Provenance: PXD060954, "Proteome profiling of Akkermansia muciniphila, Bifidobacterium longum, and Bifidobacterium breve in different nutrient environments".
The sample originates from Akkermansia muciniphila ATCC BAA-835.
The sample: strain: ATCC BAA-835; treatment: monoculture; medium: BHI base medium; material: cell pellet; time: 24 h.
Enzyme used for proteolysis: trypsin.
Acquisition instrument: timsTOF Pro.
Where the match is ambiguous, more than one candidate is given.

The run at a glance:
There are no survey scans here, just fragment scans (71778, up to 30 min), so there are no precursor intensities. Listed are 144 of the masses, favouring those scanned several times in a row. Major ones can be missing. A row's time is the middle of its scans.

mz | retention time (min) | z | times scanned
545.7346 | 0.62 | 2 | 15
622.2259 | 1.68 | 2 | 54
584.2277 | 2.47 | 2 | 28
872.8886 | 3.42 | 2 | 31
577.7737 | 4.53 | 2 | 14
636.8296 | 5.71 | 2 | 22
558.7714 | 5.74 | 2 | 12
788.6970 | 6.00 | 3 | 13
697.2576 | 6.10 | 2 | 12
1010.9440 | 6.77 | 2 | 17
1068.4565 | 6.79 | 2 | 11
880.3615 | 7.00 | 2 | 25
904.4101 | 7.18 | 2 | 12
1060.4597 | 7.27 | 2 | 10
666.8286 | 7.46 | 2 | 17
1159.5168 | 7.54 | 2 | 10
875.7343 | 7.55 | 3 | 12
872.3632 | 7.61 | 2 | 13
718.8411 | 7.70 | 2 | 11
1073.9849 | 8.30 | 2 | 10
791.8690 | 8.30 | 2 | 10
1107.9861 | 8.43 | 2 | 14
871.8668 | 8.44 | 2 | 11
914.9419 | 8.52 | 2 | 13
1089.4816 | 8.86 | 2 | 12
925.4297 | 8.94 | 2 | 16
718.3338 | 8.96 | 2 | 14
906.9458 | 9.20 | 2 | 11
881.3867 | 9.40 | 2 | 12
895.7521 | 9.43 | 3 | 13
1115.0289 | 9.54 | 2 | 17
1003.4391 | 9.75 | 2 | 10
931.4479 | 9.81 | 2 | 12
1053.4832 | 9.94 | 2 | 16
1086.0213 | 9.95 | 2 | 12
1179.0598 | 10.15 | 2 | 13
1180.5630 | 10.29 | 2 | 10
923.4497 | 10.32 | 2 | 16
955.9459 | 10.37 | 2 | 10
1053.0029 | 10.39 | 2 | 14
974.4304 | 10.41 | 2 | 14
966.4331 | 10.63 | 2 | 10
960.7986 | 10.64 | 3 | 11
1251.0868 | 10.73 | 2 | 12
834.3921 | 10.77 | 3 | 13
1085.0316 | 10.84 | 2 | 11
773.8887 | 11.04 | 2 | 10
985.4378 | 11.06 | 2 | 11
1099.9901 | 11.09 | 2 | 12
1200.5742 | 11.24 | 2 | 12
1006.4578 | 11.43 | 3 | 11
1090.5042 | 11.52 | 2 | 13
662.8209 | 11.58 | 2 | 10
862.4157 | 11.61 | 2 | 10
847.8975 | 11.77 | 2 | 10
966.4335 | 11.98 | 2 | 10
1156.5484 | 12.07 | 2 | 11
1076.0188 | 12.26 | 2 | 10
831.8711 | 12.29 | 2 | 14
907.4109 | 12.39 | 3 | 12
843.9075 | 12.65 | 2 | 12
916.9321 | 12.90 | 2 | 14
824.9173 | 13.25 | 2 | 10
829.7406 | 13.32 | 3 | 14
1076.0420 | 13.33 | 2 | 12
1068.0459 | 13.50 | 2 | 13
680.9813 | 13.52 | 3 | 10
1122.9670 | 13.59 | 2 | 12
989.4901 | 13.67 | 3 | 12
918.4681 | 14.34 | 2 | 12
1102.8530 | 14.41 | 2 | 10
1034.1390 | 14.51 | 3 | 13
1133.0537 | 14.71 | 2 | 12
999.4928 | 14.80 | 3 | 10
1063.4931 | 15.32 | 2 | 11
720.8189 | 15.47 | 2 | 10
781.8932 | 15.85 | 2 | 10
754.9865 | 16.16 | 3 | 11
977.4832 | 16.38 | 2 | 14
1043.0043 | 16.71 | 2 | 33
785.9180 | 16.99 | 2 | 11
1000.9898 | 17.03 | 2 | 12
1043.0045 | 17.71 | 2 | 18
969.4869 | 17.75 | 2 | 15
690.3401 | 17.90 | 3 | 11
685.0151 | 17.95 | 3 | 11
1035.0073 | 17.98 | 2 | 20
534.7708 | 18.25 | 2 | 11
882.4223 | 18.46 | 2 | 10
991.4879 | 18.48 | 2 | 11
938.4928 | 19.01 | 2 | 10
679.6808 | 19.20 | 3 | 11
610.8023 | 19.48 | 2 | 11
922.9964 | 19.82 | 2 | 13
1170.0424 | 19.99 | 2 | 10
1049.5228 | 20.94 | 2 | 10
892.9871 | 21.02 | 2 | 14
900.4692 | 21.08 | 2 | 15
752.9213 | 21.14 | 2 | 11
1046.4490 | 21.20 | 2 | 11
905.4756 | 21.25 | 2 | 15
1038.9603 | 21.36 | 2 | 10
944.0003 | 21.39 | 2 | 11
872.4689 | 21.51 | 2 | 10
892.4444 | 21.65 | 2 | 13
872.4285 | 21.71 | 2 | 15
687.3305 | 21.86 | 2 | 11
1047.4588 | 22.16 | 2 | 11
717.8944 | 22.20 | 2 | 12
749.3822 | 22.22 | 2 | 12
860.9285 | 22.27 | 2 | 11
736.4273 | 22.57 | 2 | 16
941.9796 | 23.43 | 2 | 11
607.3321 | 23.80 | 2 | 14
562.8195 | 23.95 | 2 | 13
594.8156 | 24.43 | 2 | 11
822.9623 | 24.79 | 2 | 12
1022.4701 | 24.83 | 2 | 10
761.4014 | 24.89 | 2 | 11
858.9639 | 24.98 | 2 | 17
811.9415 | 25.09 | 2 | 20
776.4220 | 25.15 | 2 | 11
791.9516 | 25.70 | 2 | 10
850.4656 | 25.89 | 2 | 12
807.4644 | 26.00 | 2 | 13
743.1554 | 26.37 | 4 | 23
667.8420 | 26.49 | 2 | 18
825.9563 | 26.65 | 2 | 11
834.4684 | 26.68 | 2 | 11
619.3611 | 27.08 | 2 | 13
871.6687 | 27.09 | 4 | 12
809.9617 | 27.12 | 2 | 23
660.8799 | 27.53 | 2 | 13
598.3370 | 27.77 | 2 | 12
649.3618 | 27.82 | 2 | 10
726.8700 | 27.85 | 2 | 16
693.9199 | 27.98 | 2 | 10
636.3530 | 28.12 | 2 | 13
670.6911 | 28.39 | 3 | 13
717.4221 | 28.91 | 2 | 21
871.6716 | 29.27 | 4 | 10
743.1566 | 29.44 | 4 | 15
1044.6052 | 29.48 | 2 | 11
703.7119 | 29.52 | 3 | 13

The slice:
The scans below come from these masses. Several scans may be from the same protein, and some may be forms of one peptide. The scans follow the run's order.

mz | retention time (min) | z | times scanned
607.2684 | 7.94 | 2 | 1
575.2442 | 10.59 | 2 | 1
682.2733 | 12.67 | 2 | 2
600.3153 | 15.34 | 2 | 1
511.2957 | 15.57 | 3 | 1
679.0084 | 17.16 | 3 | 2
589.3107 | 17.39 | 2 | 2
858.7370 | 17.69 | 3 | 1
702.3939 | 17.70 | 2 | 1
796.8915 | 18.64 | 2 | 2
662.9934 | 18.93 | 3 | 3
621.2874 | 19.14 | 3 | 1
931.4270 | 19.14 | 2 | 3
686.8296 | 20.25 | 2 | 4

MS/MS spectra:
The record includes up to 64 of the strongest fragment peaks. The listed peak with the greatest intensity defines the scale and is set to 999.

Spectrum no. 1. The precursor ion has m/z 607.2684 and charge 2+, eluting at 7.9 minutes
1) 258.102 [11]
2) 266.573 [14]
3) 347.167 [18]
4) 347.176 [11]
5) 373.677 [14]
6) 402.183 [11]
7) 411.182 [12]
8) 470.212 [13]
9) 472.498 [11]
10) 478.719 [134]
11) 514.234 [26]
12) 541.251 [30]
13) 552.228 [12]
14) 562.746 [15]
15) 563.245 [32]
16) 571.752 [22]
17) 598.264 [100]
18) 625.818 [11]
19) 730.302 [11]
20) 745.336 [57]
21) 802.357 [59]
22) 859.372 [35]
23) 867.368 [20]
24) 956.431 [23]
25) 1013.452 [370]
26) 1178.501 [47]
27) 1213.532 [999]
Peptide matches:
* AEGPGGFGGHDGR: firm
Source protein: Glycosyl hydrolase family 13 catalytic domain-containing protein (CXT95_03585, A0AAX0WLH0)
Fragment annotation: y_3 347.17, y_10-17^2 470.21, y_10^2 478.72, y_5 541.25, y_12-18^2 562.75, y_12^2 571.75, y_6 598.26, y_7 745.34, y_8 802.36, y_9 859.37, b_10 867.37, y_10 956.43, y_11 1013.45, parent 1213.53

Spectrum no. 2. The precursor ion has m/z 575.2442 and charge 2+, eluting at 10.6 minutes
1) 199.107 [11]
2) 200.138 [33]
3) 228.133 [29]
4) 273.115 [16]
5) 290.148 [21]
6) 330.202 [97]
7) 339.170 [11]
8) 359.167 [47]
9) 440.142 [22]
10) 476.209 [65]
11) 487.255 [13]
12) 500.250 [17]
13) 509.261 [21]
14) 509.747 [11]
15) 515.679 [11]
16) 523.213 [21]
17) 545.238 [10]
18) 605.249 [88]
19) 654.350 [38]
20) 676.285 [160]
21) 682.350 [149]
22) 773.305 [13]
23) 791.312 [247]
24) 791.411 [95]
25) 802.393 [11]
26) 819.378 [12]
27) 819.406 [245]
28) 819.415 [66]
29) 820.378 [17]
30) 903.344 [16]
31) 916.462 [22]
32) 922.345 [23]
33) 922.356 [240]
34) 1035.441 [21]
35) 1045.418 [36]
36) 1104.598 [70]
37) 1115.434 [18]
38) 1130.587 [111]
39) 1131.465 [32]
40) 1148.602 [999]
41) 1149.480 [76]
Peptide matches:
* NLMDAEGEDR: firm
Source protein: Glycosyl hydrolase family 13 catalytic domain-containing protein (CXT95_03585, A0AAX0WLH0)
Fragment annotation: a_2 200.14, b_2 228.13, y_2-17 273.12, y_2 290.15, y_4 476.21, b_5 545.24, y_5 605.25, y_6 676.29, y_7-18 773.31, y_7 791.31, y_8 922.36, y_9 1035.44, parent 1149.48

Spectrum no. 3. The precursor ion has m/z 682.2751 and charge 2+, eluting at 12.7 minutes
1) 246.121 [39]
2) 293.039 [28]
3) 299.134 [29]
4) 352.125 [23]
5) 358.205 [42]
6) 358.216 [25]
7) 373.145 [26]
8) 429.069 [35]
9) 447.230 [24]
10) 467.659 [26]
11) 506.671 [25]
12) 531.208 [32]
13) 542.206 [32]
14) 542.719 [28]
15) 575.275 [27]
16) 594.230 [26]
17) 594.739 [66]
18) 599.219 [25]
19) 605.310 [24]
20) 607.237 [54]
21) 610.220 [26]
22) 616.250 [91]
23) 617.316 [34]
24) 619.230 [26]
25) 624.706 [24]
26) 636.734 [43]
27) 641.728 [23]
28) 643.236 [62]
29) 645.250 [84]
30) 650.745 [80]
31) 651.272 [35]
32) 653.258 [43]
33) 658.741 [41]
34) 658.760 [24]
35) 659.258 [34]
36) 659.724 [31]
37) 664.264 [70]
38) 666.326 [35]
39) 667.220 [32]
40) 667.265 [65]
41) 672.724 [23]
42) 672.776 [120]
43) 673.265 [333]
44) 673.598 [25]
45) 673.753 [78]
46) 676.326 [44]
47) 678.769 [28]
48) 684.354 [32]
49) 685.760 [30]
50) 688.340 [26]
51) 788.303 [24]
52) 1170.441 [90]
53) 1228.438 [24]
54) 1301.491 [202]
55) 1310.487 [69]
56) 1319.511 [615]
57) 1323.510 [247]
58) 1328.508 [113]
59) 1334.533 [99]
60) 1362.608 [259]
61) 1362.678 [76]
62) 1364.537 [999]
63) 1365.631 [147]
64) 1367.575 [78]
Peptide matches: not identified

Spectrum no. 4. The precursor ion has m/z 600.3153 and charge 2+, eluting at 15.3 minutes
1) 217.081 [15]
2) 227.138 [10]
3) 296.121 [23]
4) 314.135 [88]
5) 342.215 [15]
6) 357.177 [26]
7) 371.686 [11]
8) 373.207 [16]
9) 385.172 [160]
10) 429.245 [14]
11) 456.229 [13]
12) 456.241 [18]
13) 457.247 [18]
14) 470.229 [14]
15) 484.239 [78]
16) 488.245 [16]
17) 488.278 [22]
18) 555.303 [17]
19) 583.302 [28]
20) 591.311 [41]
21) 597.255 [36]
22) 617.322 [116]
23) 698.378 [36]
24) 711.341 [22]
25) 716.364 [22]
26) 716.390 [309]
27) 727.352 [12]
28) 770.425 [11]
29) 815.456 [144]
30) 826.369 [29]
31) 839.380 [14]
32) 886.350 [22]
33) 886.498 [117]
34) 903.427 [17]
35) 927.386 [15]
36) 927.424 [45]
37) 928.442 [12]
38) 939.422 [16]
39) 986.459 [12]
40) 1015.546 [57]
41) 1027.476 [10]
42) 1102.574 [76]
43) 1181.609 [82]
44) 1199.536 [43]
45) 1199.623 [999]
Peptide matches: unassigned

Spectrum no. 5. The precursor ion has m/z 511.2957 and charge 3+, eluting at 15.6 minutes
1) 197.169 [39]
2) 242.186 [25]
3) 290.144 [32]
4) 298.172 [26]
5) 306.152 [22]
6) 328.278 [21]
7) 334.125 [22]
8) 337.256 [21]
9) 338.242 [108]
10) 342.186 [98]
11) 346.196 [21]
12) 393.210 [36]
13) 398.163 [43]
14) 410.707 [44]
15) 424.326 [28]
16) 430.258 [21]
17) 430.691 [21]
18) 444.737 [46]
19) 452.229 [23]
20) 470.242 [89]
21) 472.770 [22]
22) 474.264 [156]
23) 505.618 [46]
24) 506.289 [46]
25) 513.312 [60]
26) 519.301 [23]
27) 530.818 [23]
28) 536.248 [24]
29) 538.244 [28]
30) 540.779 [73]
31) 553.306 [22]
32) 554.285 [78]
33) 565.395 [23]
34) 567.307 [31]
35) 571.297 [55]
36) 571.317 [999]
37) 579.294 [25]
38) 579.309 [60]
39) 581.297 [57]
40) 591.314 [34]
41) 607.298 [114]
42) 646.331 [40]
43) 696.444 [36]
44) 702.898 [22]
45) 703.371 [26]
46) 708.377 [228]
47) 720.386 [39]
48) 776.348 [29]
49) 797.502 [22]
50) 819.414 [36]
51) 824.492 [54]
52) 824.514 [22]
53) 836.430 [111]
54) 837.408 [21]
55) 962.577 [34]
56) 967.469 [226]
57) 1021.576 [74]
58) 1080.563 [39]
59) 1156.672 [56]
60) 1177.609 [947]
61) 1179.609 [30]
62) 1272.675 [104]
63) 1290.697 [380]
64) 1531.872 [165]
Peptide matches:
* KLLPLMQHPALDR: firm
Source protein: Glycosyl hydrolase family 13 catalytic domain-containing protein (CXT95_03585, A0AAX0WLH0)
Fragment annotation: b_2 242.19, y_2 290.14, b_3-18 337.26, b_3-17 338.24, PLM internal 342.19, y_10^3 393.21, PLMQ internal 470.24, b_8-17^2 472.77, y_4 474.26, parent-17^3 505.62, y_9^2 540.78, y_5-18 553.31, y_5-17 554.29, y_5 571.32, PLMQH internal 607.30, b_6 696.44, y_6 708.38, y_7-17 819.41, b_7 824.51, y_7 836.43, y_8 967.47, y_9 1080.56, y_10 1177.61, y_11-18 1272.68, y_11 1290.70, parent 1531.87

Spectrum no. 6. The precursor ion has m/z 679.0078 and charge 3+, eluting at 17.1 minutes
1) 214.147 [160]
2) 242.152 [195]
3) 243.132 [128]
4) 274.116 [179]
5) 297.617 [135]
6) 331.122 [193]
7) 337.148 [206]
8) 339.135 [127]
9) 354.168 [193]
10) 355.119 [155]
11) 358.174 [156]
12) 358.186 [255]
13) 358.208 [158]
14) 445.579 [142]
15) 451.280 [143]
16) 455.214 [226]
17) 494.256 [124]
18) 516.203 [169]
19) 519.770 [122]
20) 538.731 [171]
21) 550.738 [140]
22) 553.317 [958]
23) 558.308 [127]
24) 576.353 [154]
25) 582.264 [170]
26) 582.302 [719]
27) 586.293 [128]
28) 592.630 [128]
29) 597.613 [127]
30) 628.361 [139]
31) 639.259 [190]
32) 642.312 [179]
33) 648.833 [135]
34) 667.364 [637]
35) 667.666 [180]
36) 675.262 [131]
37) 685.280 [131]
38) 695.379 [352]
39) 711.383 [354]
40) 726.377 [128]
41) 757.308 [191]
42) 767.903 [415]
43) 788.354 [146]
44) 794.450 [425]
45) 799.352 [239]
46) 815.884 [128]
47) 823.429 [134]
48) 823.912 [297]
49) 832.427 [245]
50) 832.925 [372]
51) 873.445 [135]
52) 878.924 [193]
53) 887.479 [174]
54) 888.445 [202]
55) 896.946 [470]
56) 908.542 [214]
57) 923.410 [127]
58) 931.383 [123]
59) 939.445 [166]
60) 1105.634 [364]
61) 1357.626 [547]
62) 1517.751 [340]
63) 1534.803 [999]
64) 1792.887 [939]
Peptide matches:
* ELEENSPMPTIVLSHNPK: firm
Source protein: Metallophosphoesterase (Amuc_1279, B2URL9)
Fragment annotation: b_2 243.13, ENS internal 331.12, b_3-18 354.17, y_3 358.21, y_10^2 553.32, y_5 582.30, y_12^2 667.36, y_6 695.38, y_14^2 767.90, y_7 794.45, b_7 799.35, y_15-18^2 823.43, y_15-17^2 823.91, y_15^2 832.43, y_15^2+i 832.93, y_16-17^2 888.45, y_16^2 896.95, y_10 1105.63, y_14 1534.80, y_16 1792.89

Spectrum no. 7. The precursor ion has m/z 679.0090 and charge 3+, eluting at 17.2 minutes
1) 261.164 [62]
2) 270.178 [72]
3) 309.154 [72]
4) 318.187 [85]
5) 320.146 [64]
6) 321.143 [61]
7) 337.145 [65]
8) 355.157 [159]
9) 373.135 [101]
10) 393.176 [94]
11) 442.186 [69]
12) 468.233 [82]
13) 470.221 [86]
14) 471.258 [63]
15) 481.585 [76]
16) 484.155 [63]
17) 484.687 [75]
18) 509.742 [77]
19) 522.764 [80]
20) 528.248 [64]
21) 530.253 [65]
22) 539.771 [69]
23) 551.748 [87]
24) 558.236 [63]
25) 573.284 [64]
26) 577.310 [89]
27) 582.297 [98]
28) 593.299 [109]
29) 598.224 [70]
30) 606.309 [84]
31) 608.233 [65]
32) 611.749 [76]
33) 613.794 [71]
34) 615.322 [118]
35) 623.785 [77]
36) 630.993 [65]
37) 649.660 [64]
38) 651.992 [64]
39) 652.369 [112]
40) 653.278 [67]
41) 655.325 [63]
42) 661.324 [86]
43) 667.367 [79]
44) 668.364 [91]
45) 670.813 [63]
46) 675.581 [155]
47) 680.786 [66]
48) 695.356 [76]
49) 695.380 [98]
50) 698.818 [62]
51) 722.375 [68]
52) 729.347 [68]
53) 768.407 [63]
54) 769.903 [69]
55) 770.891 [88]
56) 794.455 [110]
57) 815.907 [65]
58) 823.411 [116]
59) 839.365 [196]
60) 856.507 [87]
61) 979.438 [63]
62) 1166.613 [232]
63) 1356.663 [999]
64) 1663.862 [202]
Same precursor as scan 6 and at about the same time. The peaks in common include scan 6's y_5, y_6, y_7 and y_12^2.
Peptide matches:
* ELEENSPMPTIVLSHNPK: good
Source protein: Metallophosphoesterase (Amuc_1279, B2URL9)
Fragment annotation: y_5 582.30, b_5-17 598.22, y_12^2 667.37, y_6 695.38, y_7 794.46, y_15-18^2 823.41, y_15 1663.86

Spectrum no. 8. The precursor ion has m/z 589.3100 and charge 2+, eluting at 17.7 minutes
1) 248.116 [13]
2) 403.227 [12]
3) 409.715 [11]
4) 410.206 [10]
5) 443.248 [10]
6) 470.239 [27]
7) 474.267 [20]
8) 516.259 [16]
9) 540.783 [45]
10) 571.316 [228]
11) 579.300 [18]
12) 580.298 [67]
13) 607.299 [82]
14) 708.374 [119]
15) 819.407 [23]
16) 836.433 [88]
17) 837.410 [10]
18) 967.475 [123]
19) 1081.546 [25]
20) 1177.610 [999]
Against scan 5, the neutral mass is about 354.26 Da lighter. Recurring here: that scan's y_4, y_5, y_6, y_7, y_8 and y_9^2.
Peptide matches:
* PLMQHPALDR: firm
Source protein: Glycosyl hydrolase family 13 catalytic domain-containing protein (CXT95_03585, A0AAX0WLH0)
Fragment annotation: y_3 403.23, y_7-18^2 409.72, y_7-17^2 410.21, b_4 470.24, y_4 474.27, y_9^2 540.78, y_5 571.32, a_5 579.30, parent-18^2 580.30, b_5 607.30, y_6 708.37, y_7-17 819.41, y_7 836.43, y_8 967.48, parent 1177.61

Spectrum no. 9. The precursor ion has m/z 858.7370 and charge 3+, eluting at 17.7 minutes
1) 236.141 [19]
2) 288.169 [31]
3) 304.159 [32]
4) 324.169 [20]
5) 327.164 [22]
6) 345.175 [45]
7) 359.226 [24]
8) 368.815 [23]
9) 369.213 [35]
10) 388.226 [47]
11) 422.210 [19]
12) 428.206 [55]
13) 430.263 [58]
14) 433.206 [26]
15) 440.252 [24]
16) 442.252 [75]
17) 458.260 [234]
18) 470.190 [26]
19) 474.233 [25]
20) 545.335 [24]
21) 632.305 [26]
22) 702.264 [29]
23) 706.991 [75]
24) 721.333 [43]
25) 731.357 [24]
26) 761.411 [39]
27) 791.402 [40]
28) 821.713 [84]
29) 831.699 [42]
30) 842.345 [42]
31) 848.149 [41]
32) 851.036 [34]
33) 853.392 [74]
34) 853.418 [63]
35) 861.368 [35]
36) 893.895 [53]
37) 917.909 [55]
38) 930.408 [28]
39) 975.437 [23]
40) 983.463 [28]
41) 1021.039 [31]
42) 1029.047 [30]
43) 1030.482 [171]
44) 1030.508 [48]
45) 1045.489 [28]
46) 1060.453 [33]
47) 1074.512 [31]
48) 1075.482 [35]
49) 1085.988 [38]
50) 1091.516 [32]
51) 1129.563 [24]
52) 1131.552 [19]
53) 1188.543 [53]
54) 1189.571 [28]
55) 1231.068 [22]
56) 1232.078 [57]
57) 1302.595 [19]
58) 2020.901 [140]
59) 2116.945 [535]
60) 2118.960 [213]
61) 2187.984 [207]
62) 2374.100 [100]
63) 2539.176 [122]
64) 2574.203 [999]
Peptide matches:
* LSSVAPAYAC[+57.0215]LGNHDMALADNVER: good
Source protein: Metallophosphoesterase (Amuc_1279, B2URL9)
Fragment annotation: y_2 304.16, SSVA internal 345.18, b_4-18 369.21, a_5 430.26, b_5-18 440.25, b_5 458.26, y_5 632.31, y_13^2 721.33, y_20-17^2 1085.99, y_23^2 1231.07, y_19 2116.95, y_20 2187.98, y_22 2374.10, parent 2574.20

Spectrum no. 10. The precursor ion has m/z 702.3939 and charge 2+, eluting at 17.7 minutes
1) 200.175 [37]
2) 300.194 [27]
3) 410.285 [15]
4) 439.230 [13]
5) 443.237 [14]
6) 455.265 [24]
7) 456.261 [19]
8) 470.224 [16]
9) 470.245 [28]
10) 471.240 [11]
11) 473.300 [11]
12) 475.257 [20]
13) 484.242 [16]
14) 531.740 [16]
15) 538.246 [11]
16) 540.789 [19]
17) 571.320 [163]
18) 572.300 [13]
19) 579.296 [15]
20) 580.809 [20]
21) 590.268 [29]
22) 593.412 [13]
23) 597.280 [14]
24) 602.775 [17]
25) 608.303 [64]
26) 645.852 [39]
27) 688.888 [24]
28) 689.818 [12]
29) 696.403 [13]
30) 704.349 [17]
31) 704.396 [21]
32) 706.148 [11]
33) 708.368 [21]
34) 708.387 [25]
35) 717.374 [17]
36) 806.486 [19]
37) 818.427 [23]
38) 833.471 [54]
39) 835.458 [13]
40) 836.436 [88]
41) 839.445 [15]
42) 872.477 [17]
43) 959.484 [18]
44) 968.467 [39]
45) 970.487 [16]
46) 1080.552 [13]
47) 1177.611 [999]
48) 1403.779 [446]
Compared with scan 5, this peptide measures about 128.09 Da lighter. Recurring here: that scan's y_5, y_6, y_7, y_9, y_9^2 and y_10.
Peptide matches:
* LLPLMQHPALDR: firm
Source protein: Glycosyl hydrolase family 13 catalytic domain-containing protein (CXT95_03585, A0AAX0WLH0)
Fragment annotation: LPLM internal 455.27, y_4-18 456.26, PLMQ internal 470.25, y_8^2 484.24, y_9^2 540.79, y_5 571.32, y_11^2 645.85, b_6 696.40, PLMQHP internal 704.35, y_6 708.39, y_7-18 818.43, b_7 833.47, y_7 836.44, y_9 1080.55, y_10 1177.61, parent 1403.78

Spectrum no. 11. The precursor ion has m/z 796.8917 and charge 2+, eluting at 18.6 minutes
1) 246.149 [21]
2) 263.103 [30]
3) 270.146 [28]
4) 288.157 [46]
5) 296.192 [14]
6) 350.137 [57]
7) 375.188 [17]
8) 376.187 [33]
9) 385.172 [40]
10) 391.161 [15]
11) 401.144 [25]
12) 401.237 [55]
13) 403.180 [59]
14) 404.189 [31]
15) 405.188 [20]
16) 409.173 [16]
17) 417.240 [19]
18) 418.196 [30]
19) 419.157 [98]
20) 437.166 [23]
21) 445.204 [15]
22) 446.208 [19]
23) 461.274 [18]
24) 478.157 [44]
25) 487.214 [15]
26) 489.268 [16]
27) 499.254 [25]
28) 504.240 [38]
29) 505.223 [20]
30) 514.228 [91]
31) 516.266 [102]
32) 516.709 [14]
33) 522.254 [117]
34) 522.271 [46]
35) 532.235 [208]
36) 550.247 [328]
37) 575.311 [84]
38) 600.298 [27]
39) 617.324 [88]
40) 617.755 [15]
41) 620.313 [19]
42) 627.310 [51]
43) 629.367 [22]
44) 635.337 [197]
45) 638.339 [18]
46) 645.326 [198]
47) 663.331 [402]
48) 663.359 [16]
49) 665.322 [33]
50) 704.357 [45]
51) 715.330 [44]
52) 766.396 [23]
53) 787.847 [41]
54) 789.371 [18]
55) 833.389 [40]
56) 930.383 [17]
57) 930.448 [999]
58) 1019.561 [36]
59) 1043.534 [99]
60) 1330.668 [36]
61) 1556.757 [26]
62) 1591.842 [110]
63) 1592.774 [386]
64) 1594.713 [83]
Peptide matches:
* FDSSLLPEESAELR: firm
Source protein: Glycosyl hydrolase family 13 catalytic domain-containing protein (CXT95_03585, A0AAX0WLH0)
Fragment annotation: b_2 263.10, b_3 350.14, SSLL internal 401.24, DSSL internal 403.18, a_4 409.17, y_3 417.24, b_4-18 419.16, b_4 437.17, a_5 522.25, y_9^2 522.27, b_5-18 532.24, b_5 550.25, y_5 575.31, a_6 635.34, b_6-18 645.33, b_6 663.33, y_6 704.36, y_7 833.39, y_8 930.45, y_9 1043.53, y_12 1330.67, parent 1592.77

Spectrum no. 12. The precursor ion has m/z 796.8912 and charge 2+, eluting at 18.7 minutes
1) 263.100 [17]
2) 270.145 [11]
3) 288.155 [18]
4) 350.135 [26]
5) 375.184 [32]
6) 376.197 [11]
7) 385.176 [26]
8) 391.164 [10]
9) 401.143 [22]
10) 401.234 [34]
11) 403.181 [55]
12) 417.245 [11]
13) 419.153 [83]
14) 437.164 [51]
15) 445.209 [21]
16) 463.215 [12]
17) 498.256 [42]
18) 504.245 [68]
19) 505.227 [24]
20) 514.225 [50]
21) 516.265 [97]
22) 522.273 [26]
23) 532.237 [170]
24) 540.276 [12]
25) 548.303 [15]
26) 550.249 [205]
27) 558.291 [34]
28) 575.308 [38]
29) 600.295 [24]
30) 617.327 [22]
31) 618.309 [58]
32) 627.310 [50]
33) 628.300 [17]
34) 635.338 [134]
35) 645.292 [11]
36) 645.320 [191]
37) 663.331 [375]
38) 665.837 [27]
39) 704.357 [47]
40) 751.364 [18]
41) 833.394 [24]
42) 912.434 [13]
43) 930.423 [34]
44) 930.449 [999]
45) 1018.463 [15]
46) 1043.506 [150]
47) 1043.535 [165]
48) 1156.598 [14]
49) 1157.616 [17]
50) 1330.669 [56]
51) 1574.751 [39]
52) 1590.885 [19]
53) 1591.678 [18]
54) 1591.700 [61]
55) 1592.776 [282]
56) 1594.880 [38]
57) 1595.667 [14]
Same precursor as scan 11 and at about the same time. Recurring here: scan 11's y_3, y_5, y_6, y_7, y_8, y_9, y_9^2 and y_12.
Peptide matches:
* FDSSLLPEESAELR: firm
Source protein: Glycosyl hydrolase family 13 catalytic domain-containing protein (CXT95_03585, A0AAX0WLH0)
Fragment annotation: b_2 263.10, SSL-18 internal 270.15, SSL internal 288.16, b_3 350.14, SSLL internal 401.23, DSSL internal 403.18, y_3 417.25, b_4-18 419.15, b_4 437.16, y_9^2 522.27, b_5-18 532.24, b_5 550.25, y_5-17 558.29, y_5 575.31, a_6 635.34, b_6-18 645.32, b_6 663.33, y_12^2 665.84, y_6 704.36, y_7 833.39, y_8-18 912.43, y_8 930.45, b_9 1018.46, y_9 1043.54, y_10 1156.60, y_12 1330.67, parent 1592.78

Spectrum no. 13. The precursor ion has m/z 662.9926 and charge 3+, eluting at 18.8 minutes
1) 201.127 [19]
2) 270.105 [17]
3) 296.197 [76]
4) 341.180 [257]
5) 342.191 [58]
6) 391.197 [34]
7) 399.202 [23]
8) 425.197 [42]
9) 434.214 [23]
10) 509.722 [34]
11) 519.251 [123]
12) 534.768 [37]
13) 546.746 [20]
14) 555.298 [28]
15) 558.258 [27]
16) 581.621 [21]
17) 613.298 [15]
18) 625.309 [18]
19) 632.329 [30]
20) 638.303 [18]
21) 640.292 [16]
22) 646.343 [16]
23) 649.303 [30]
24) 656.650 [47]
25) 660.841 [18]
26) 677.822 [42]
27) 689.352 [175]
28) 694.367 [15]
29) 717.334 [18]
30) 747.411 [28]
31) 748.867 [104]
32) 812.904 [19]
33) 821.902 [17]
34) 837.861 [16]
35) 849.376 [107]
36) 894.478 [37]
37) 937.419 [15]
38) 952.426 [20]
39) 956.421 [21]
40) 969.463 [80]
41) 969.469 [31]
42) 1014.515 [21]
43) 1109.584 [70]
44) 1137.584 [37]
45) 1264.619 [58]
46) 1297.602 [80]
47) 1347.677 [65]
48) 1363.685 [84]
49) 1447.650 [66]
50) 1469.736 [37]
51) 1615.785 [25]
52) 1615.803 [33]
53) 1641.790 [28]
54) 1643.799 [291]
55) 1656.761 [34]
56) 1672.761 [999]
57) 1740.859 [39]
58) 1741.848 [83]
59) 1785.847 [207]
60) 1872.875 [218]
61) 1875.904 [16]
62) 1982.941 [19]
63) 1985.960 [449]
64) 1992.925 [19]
Peptide matches:
* ISIPQHAFGWC[+57.0215]GIQTDR as its M+1 isotope: firm
Source protein: Glycosyl hydrolase family 13 catalytic domain-containing protein (CXT95_03585, A0AAX0WLH0)
Fragment annotation: b_2 201.13, b_3-18 296.20, y_3 391.20, y_7^2 425.20, PQHA internal 434.21, y_8-17^2 509.72, y_4 519.25, y_9^2 546.75, y_14^3 558.26, y_5 632.33, PQHAFG internal 638.30, b_11^2 649.30, parent-18^3 656.65, b_12^2 677.82, y_6 689.35, b_7 747.41, y_7 849.38, b_8 894.48, a_10 1109.58, b_10 1137.58, b_11 1297.60, y_12 1447.65, y_14 1672.76, y_15 1785.85, y_16 1872.88, parent 1985.96

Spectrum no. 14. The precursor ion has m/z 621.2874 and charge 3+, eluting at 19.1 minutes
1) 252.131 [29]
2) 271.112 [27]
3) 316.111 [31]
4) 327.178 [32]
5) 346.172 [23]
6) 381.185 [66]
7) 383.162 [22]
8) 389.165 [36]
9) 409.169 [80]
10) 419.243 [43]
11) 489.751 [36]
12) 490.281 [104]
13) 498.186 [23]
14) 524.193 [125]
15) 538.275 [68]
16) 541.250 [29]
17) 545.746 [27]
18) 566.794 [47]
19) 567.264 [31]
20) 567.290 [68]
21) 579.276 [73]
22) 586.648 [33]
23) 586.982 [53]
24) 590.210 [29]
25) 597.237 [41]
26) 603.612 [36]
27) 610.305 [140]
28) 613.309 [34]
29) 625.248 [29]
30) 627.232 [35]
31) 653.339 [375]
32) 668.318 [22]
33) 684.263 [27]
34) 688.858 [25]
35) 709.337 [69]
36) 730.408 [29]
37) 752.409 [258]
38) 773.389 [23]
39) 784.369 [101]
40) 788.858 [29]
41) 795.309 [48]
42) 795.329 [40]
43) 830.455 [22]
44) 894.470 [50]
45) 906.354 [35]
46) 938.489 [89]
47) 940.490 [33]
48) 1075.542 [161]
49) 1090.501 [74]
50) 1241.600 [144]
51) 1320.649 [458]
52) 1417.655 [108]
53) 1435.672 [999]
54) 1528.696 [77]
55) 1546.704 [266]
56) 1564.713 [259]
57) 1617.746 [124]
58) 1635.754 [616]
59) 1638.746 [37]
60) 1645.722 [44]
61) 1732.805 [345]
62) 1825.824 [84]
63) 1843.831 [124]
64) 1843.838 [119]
Peptide matches:
* EPAEDTSGHWVYAMLR: firm
Source protein: Glycosyl hydrolase family 13 catalytic domain-containing protein (CXT95_03585, A0AAX0WLH0)
Fragment annotation: AED internal 316.11, y_5^2 327.18, b_4-18 409.17, y_3 419.24, y_4 490.28, b_5-18 524.19, y_8^2 538.28, y_9^2 566.79, y_10^2 610.31, b_6-18 625.25, y_5 653.34, y_12-18^2 709.34, y_6 752.41, b_9-18 906.35, y_7 938.49, y_8 1075.54, y_11 1320.65, y_12-18 1417.66, y_12 1435.67, y_13-18 1546.70, y_13 1564.71, y_14-18 1617.75, y_14 1635.75, y_15 1732.81

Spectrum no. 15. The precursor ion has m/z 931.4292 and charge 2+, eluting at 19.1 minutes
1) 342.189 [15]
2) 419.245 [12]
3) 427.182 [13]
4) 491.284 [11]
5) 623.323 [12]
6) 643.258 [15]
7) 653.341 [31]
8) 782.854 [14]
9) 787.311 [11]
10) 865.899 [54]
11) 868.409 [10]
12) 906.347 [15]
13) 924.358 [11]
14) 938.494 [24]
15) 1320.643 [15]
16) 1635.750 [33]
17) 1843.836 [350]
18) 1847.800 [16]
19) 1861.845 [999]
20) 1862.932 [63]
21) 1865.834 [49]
The same neutral mass as scan 14, in a different charge state and at about the same time. Recurring here: scan 14's y_3, y_5, y_7, y_11 and y_14.
Peptide matches:
* EPAEDTSGHWVYAMLR: good
Source protein: Glycosyl hydrolase family 13 catalytic domain-containing protein (CXT95_03585, A0AAX0WLH0)
Fragment annotation: y_3 419.25, b_4 427.18, b_6 643.26, y_5 653.34, y_13^2 782.85, b_8 787.31, b_9-18 906.35, b_9 924.36, y_7 938.49, y_11 1320.64, y_14 1635.75, parent 1861.85

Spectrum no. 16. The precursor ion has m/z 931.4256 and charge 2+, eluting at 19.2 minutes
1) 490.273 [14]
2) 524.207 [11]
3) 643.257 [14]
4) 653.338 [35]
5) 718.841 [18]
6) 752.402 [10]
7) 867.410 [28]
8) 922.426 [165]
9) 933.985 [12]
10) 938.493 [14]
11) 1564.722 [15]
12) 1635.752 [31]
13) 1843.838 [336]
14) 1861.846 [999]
Same neutral mass as scan 14, at another charge and at about the same time. The peaks in common include that scan's y_4, y_5, y_6, y_7, y_13 and y_14.
Peptide matches:
* EPAEDTSGHWVYAMLR: good
Source protein: Glycosyl hydrolase family 13 catalytic domain-containing protein (CXT95_03585, A0AAX0WLH0)
Fragment annotation: y_4 490.27, b_5-18 524.21, b_6 643.26, y_5 653.34, y_6 752.40, parent-18^2 922.43, y_7 938.49, y_13 1564.72, y_14 1635.75, parent 1861.85

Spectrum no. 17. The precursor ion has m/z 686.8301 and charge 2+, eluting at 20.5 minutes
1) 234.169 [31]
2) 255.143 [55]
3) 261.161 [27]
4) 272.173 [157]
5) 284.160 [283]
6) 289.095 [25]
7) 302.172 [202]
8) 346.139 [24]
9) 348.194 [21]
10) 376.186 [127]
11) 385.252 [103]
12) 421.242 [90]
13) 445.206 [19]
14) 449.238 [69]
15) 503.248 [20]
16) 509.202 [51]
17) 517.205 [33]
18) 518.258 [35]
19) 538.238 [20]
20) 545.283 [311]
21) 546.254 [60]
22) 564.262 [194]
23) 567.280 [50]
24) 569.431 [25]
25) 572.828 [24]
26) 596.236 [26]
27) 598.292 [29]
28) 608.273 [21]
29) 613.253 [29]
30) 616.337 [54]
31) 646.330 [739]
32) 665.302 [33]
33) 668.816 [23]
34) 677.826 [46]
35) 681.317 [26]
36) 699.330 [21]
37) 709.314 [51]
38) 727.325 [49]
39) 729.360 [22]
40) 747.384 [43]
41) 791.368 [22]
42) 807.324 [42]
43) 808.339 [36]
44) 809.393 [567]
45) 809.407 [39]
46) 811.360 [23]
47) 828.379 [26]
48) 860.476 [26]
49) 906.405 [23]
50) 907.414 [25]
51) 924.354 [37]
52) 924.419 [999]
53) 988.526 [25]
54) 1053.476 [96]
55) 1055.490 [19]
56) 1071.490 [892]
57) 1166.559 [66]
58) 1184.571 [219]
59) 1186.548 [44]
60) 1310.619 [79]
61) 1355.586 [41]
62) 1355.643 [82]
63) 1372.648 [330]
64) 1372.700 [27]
Peptide matches:
* TSIFDYTC[+57.0215]LPR: firm
Source protein: Glycosyl hydrolase family 13 catalytic domain-containing protein (CXT95_03585, A0AAX0WLH0)
Fragment annotation: y_2-17 255.14, y_2 272.17, b_3-18 284.16, b_3 302.17, IFD internal 376.19, y_3 385.25, a_4 421.24, b_4 449.24, y_4 545.28, b_5-18 546.25, b_5 564.26, y_5 646.33, parent-18^2 677.83, a_6 699.33, b_6-18 709.31, b_6 727.33, y_6 809.39, b_7 828.38, y_7-18 906.41, y_7-18+i 907.41, y_7 924.42, y_8-18 1053.48, y_8 1071.49, y_9-18 1166.56, y_9 1184.57, parent 1372.65

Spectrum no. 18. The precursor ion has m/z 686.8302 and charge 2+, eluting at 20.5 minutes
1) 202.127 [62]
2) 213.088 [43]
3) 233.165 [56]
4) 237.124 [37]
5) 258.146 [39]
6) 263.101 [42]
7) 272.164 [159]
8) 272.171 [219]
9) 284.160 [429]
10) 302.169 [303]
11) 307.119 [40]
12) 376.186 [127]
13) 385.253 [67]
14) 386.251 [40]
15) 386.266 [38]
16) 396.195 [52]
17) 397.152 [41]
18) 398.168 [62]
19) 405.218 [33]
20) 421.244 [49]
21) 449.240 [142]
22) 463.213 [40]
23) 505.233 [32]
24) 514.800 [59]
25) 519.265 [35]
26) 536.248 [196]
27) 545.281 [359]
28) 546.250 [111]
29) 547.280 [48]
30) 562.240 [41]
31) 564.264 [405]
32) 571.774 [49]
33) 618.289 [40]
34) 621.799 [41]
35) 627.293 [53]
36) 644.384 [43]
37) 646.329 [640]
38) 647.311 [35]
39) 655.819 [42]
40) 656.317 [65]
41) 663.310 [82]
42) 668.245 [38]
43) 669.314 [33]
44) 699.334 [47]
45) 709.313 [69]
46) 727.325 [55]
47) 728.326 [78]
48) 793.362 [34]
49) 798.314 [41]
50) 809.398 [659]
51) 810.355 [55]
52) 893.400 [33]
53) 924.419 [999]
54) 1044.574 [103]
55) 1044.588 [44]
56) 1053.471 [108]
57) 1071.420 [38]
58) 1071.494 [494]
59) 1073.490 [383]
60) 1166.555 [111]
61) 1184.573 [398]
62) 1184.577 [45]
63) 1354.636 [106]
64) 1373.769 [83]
Same precursor as scan 17 and at about the same time. Shared peaks include that scan's y_2, y_3, y_4, y_5, y_6, y_7, y_8 and y_9.
Peptide matches:
* TSIFDYTC[+57.0215]LPR: firm
Source protein: Glycosyl hydrolase family 13 catalytic domain-containing protein (CXT95_03585, A0AAX0WLH0)
Fragment annotation: FD internal 263.10, y_2 272.17, b_3-18 284.16, b_3 302.17, IFD internal 376.19, y_3 385.25, y_6-18^2 396.20, a_4 421.24, b_4 449.24, SIFD internal 463.21, y_8^2 536.25, y_4 545.28, b_5-18 546.25, b_5 564.26, y_10-18^2 627.29, y_5 646.33, a_6 699.33, b_6-18 709.31, b_6 727.33, y_6 809.40, b_7-18 810.36, y_7 924.42, y_8-18 1053.47, y_8 1071.49, y_9-18 1166.56, y_9 1184.58

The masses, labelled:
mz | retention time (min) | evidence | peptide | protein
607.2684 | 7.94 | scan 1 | AEGPGGFGGHDGR | Glycosyl hydrolase family 13 catalytic domain-containing protein (A0AAX0WLH0)
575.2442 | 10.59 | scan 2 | NLMDAEGEDR | Glycosyl hydrolase family 13 catalytic domain-containing protein (A0AAX0WLH0)
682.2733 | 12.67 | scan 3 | unknown | -
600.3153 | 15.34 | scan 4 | unknown | -
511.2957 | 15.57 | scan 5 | KLLPLMQHPALDR | Glycosyl hydrolase family 13 catalytic domain-containing protein (A0AAX0WLH0)
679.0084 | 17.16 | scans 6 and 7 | ELEENSPMPTIVLSHNPK | Metallophosphoesterase (B2URL9)
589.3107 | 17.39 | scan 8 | PLMQHPALDR | Glycosyl hydrolase family 13 catalytic domain-containing protein (A0AAX0WLH0)
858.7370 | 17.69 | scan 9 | LSSVAPAYAC[+57.0215]LGNHDMALADNVER | Metallophosphoesterase (B2URL9)
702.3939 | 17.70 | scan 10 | LLPLMQHPALDR | Glycosyl hydrolase family 13 catalytic domain-containing protein (A0AAX0WLH0)
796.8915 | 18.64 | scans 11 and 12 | FDSSLLPEESAELR | Glycosyl hydrolase family 13 catalytic domain-containing protein (A0AAX0WLH0)
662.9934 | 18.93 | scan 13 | ISIPQHAFGWC[+57.0215]GIQTDR as its M+1 isotope | Glycosyl hydrolase family 13 catalytic domain-containing protein (A0AAX0WLH0)
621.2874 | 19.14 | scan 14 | EPAEDTSGHWVYAMLR | Glycosyl hydrolase family 13 catalytic domain-containing protein (A0AAX0WLH0)
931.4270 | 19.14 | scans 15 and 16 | EPAEDTSGHWVYAMLR | Glycosyl hydrolase family 13 catalytic domain-containing protein (A0AAX0WLH0)
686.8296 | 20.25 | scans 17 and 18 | TSIFDYTC[+57.0215]LPR | Glycosyl hydrolase family 13 catalytic domain-containing protein (A0AAX0WLH0)

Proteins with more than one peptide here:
- Scans 1, 2, 5, 8, 10, 11, 12, 13, 14, 15, 16, 17 and 18: 9 peptides of Glycosyl hydrolase family 13 catalytic domain-containing protein (CXT95_03585, A0AAX0WLH0). These scans cover residues 407-430, 440-453, 458-470, 489-504, 530-546 and 551-560 of its 589 residues.
- Scans 6, 7 and 9: 2 peptides of Metallophosphoesterase (Amuc_1279, B2URL9). These scans cover residues 115-138 and 188-205 of its 283 residues.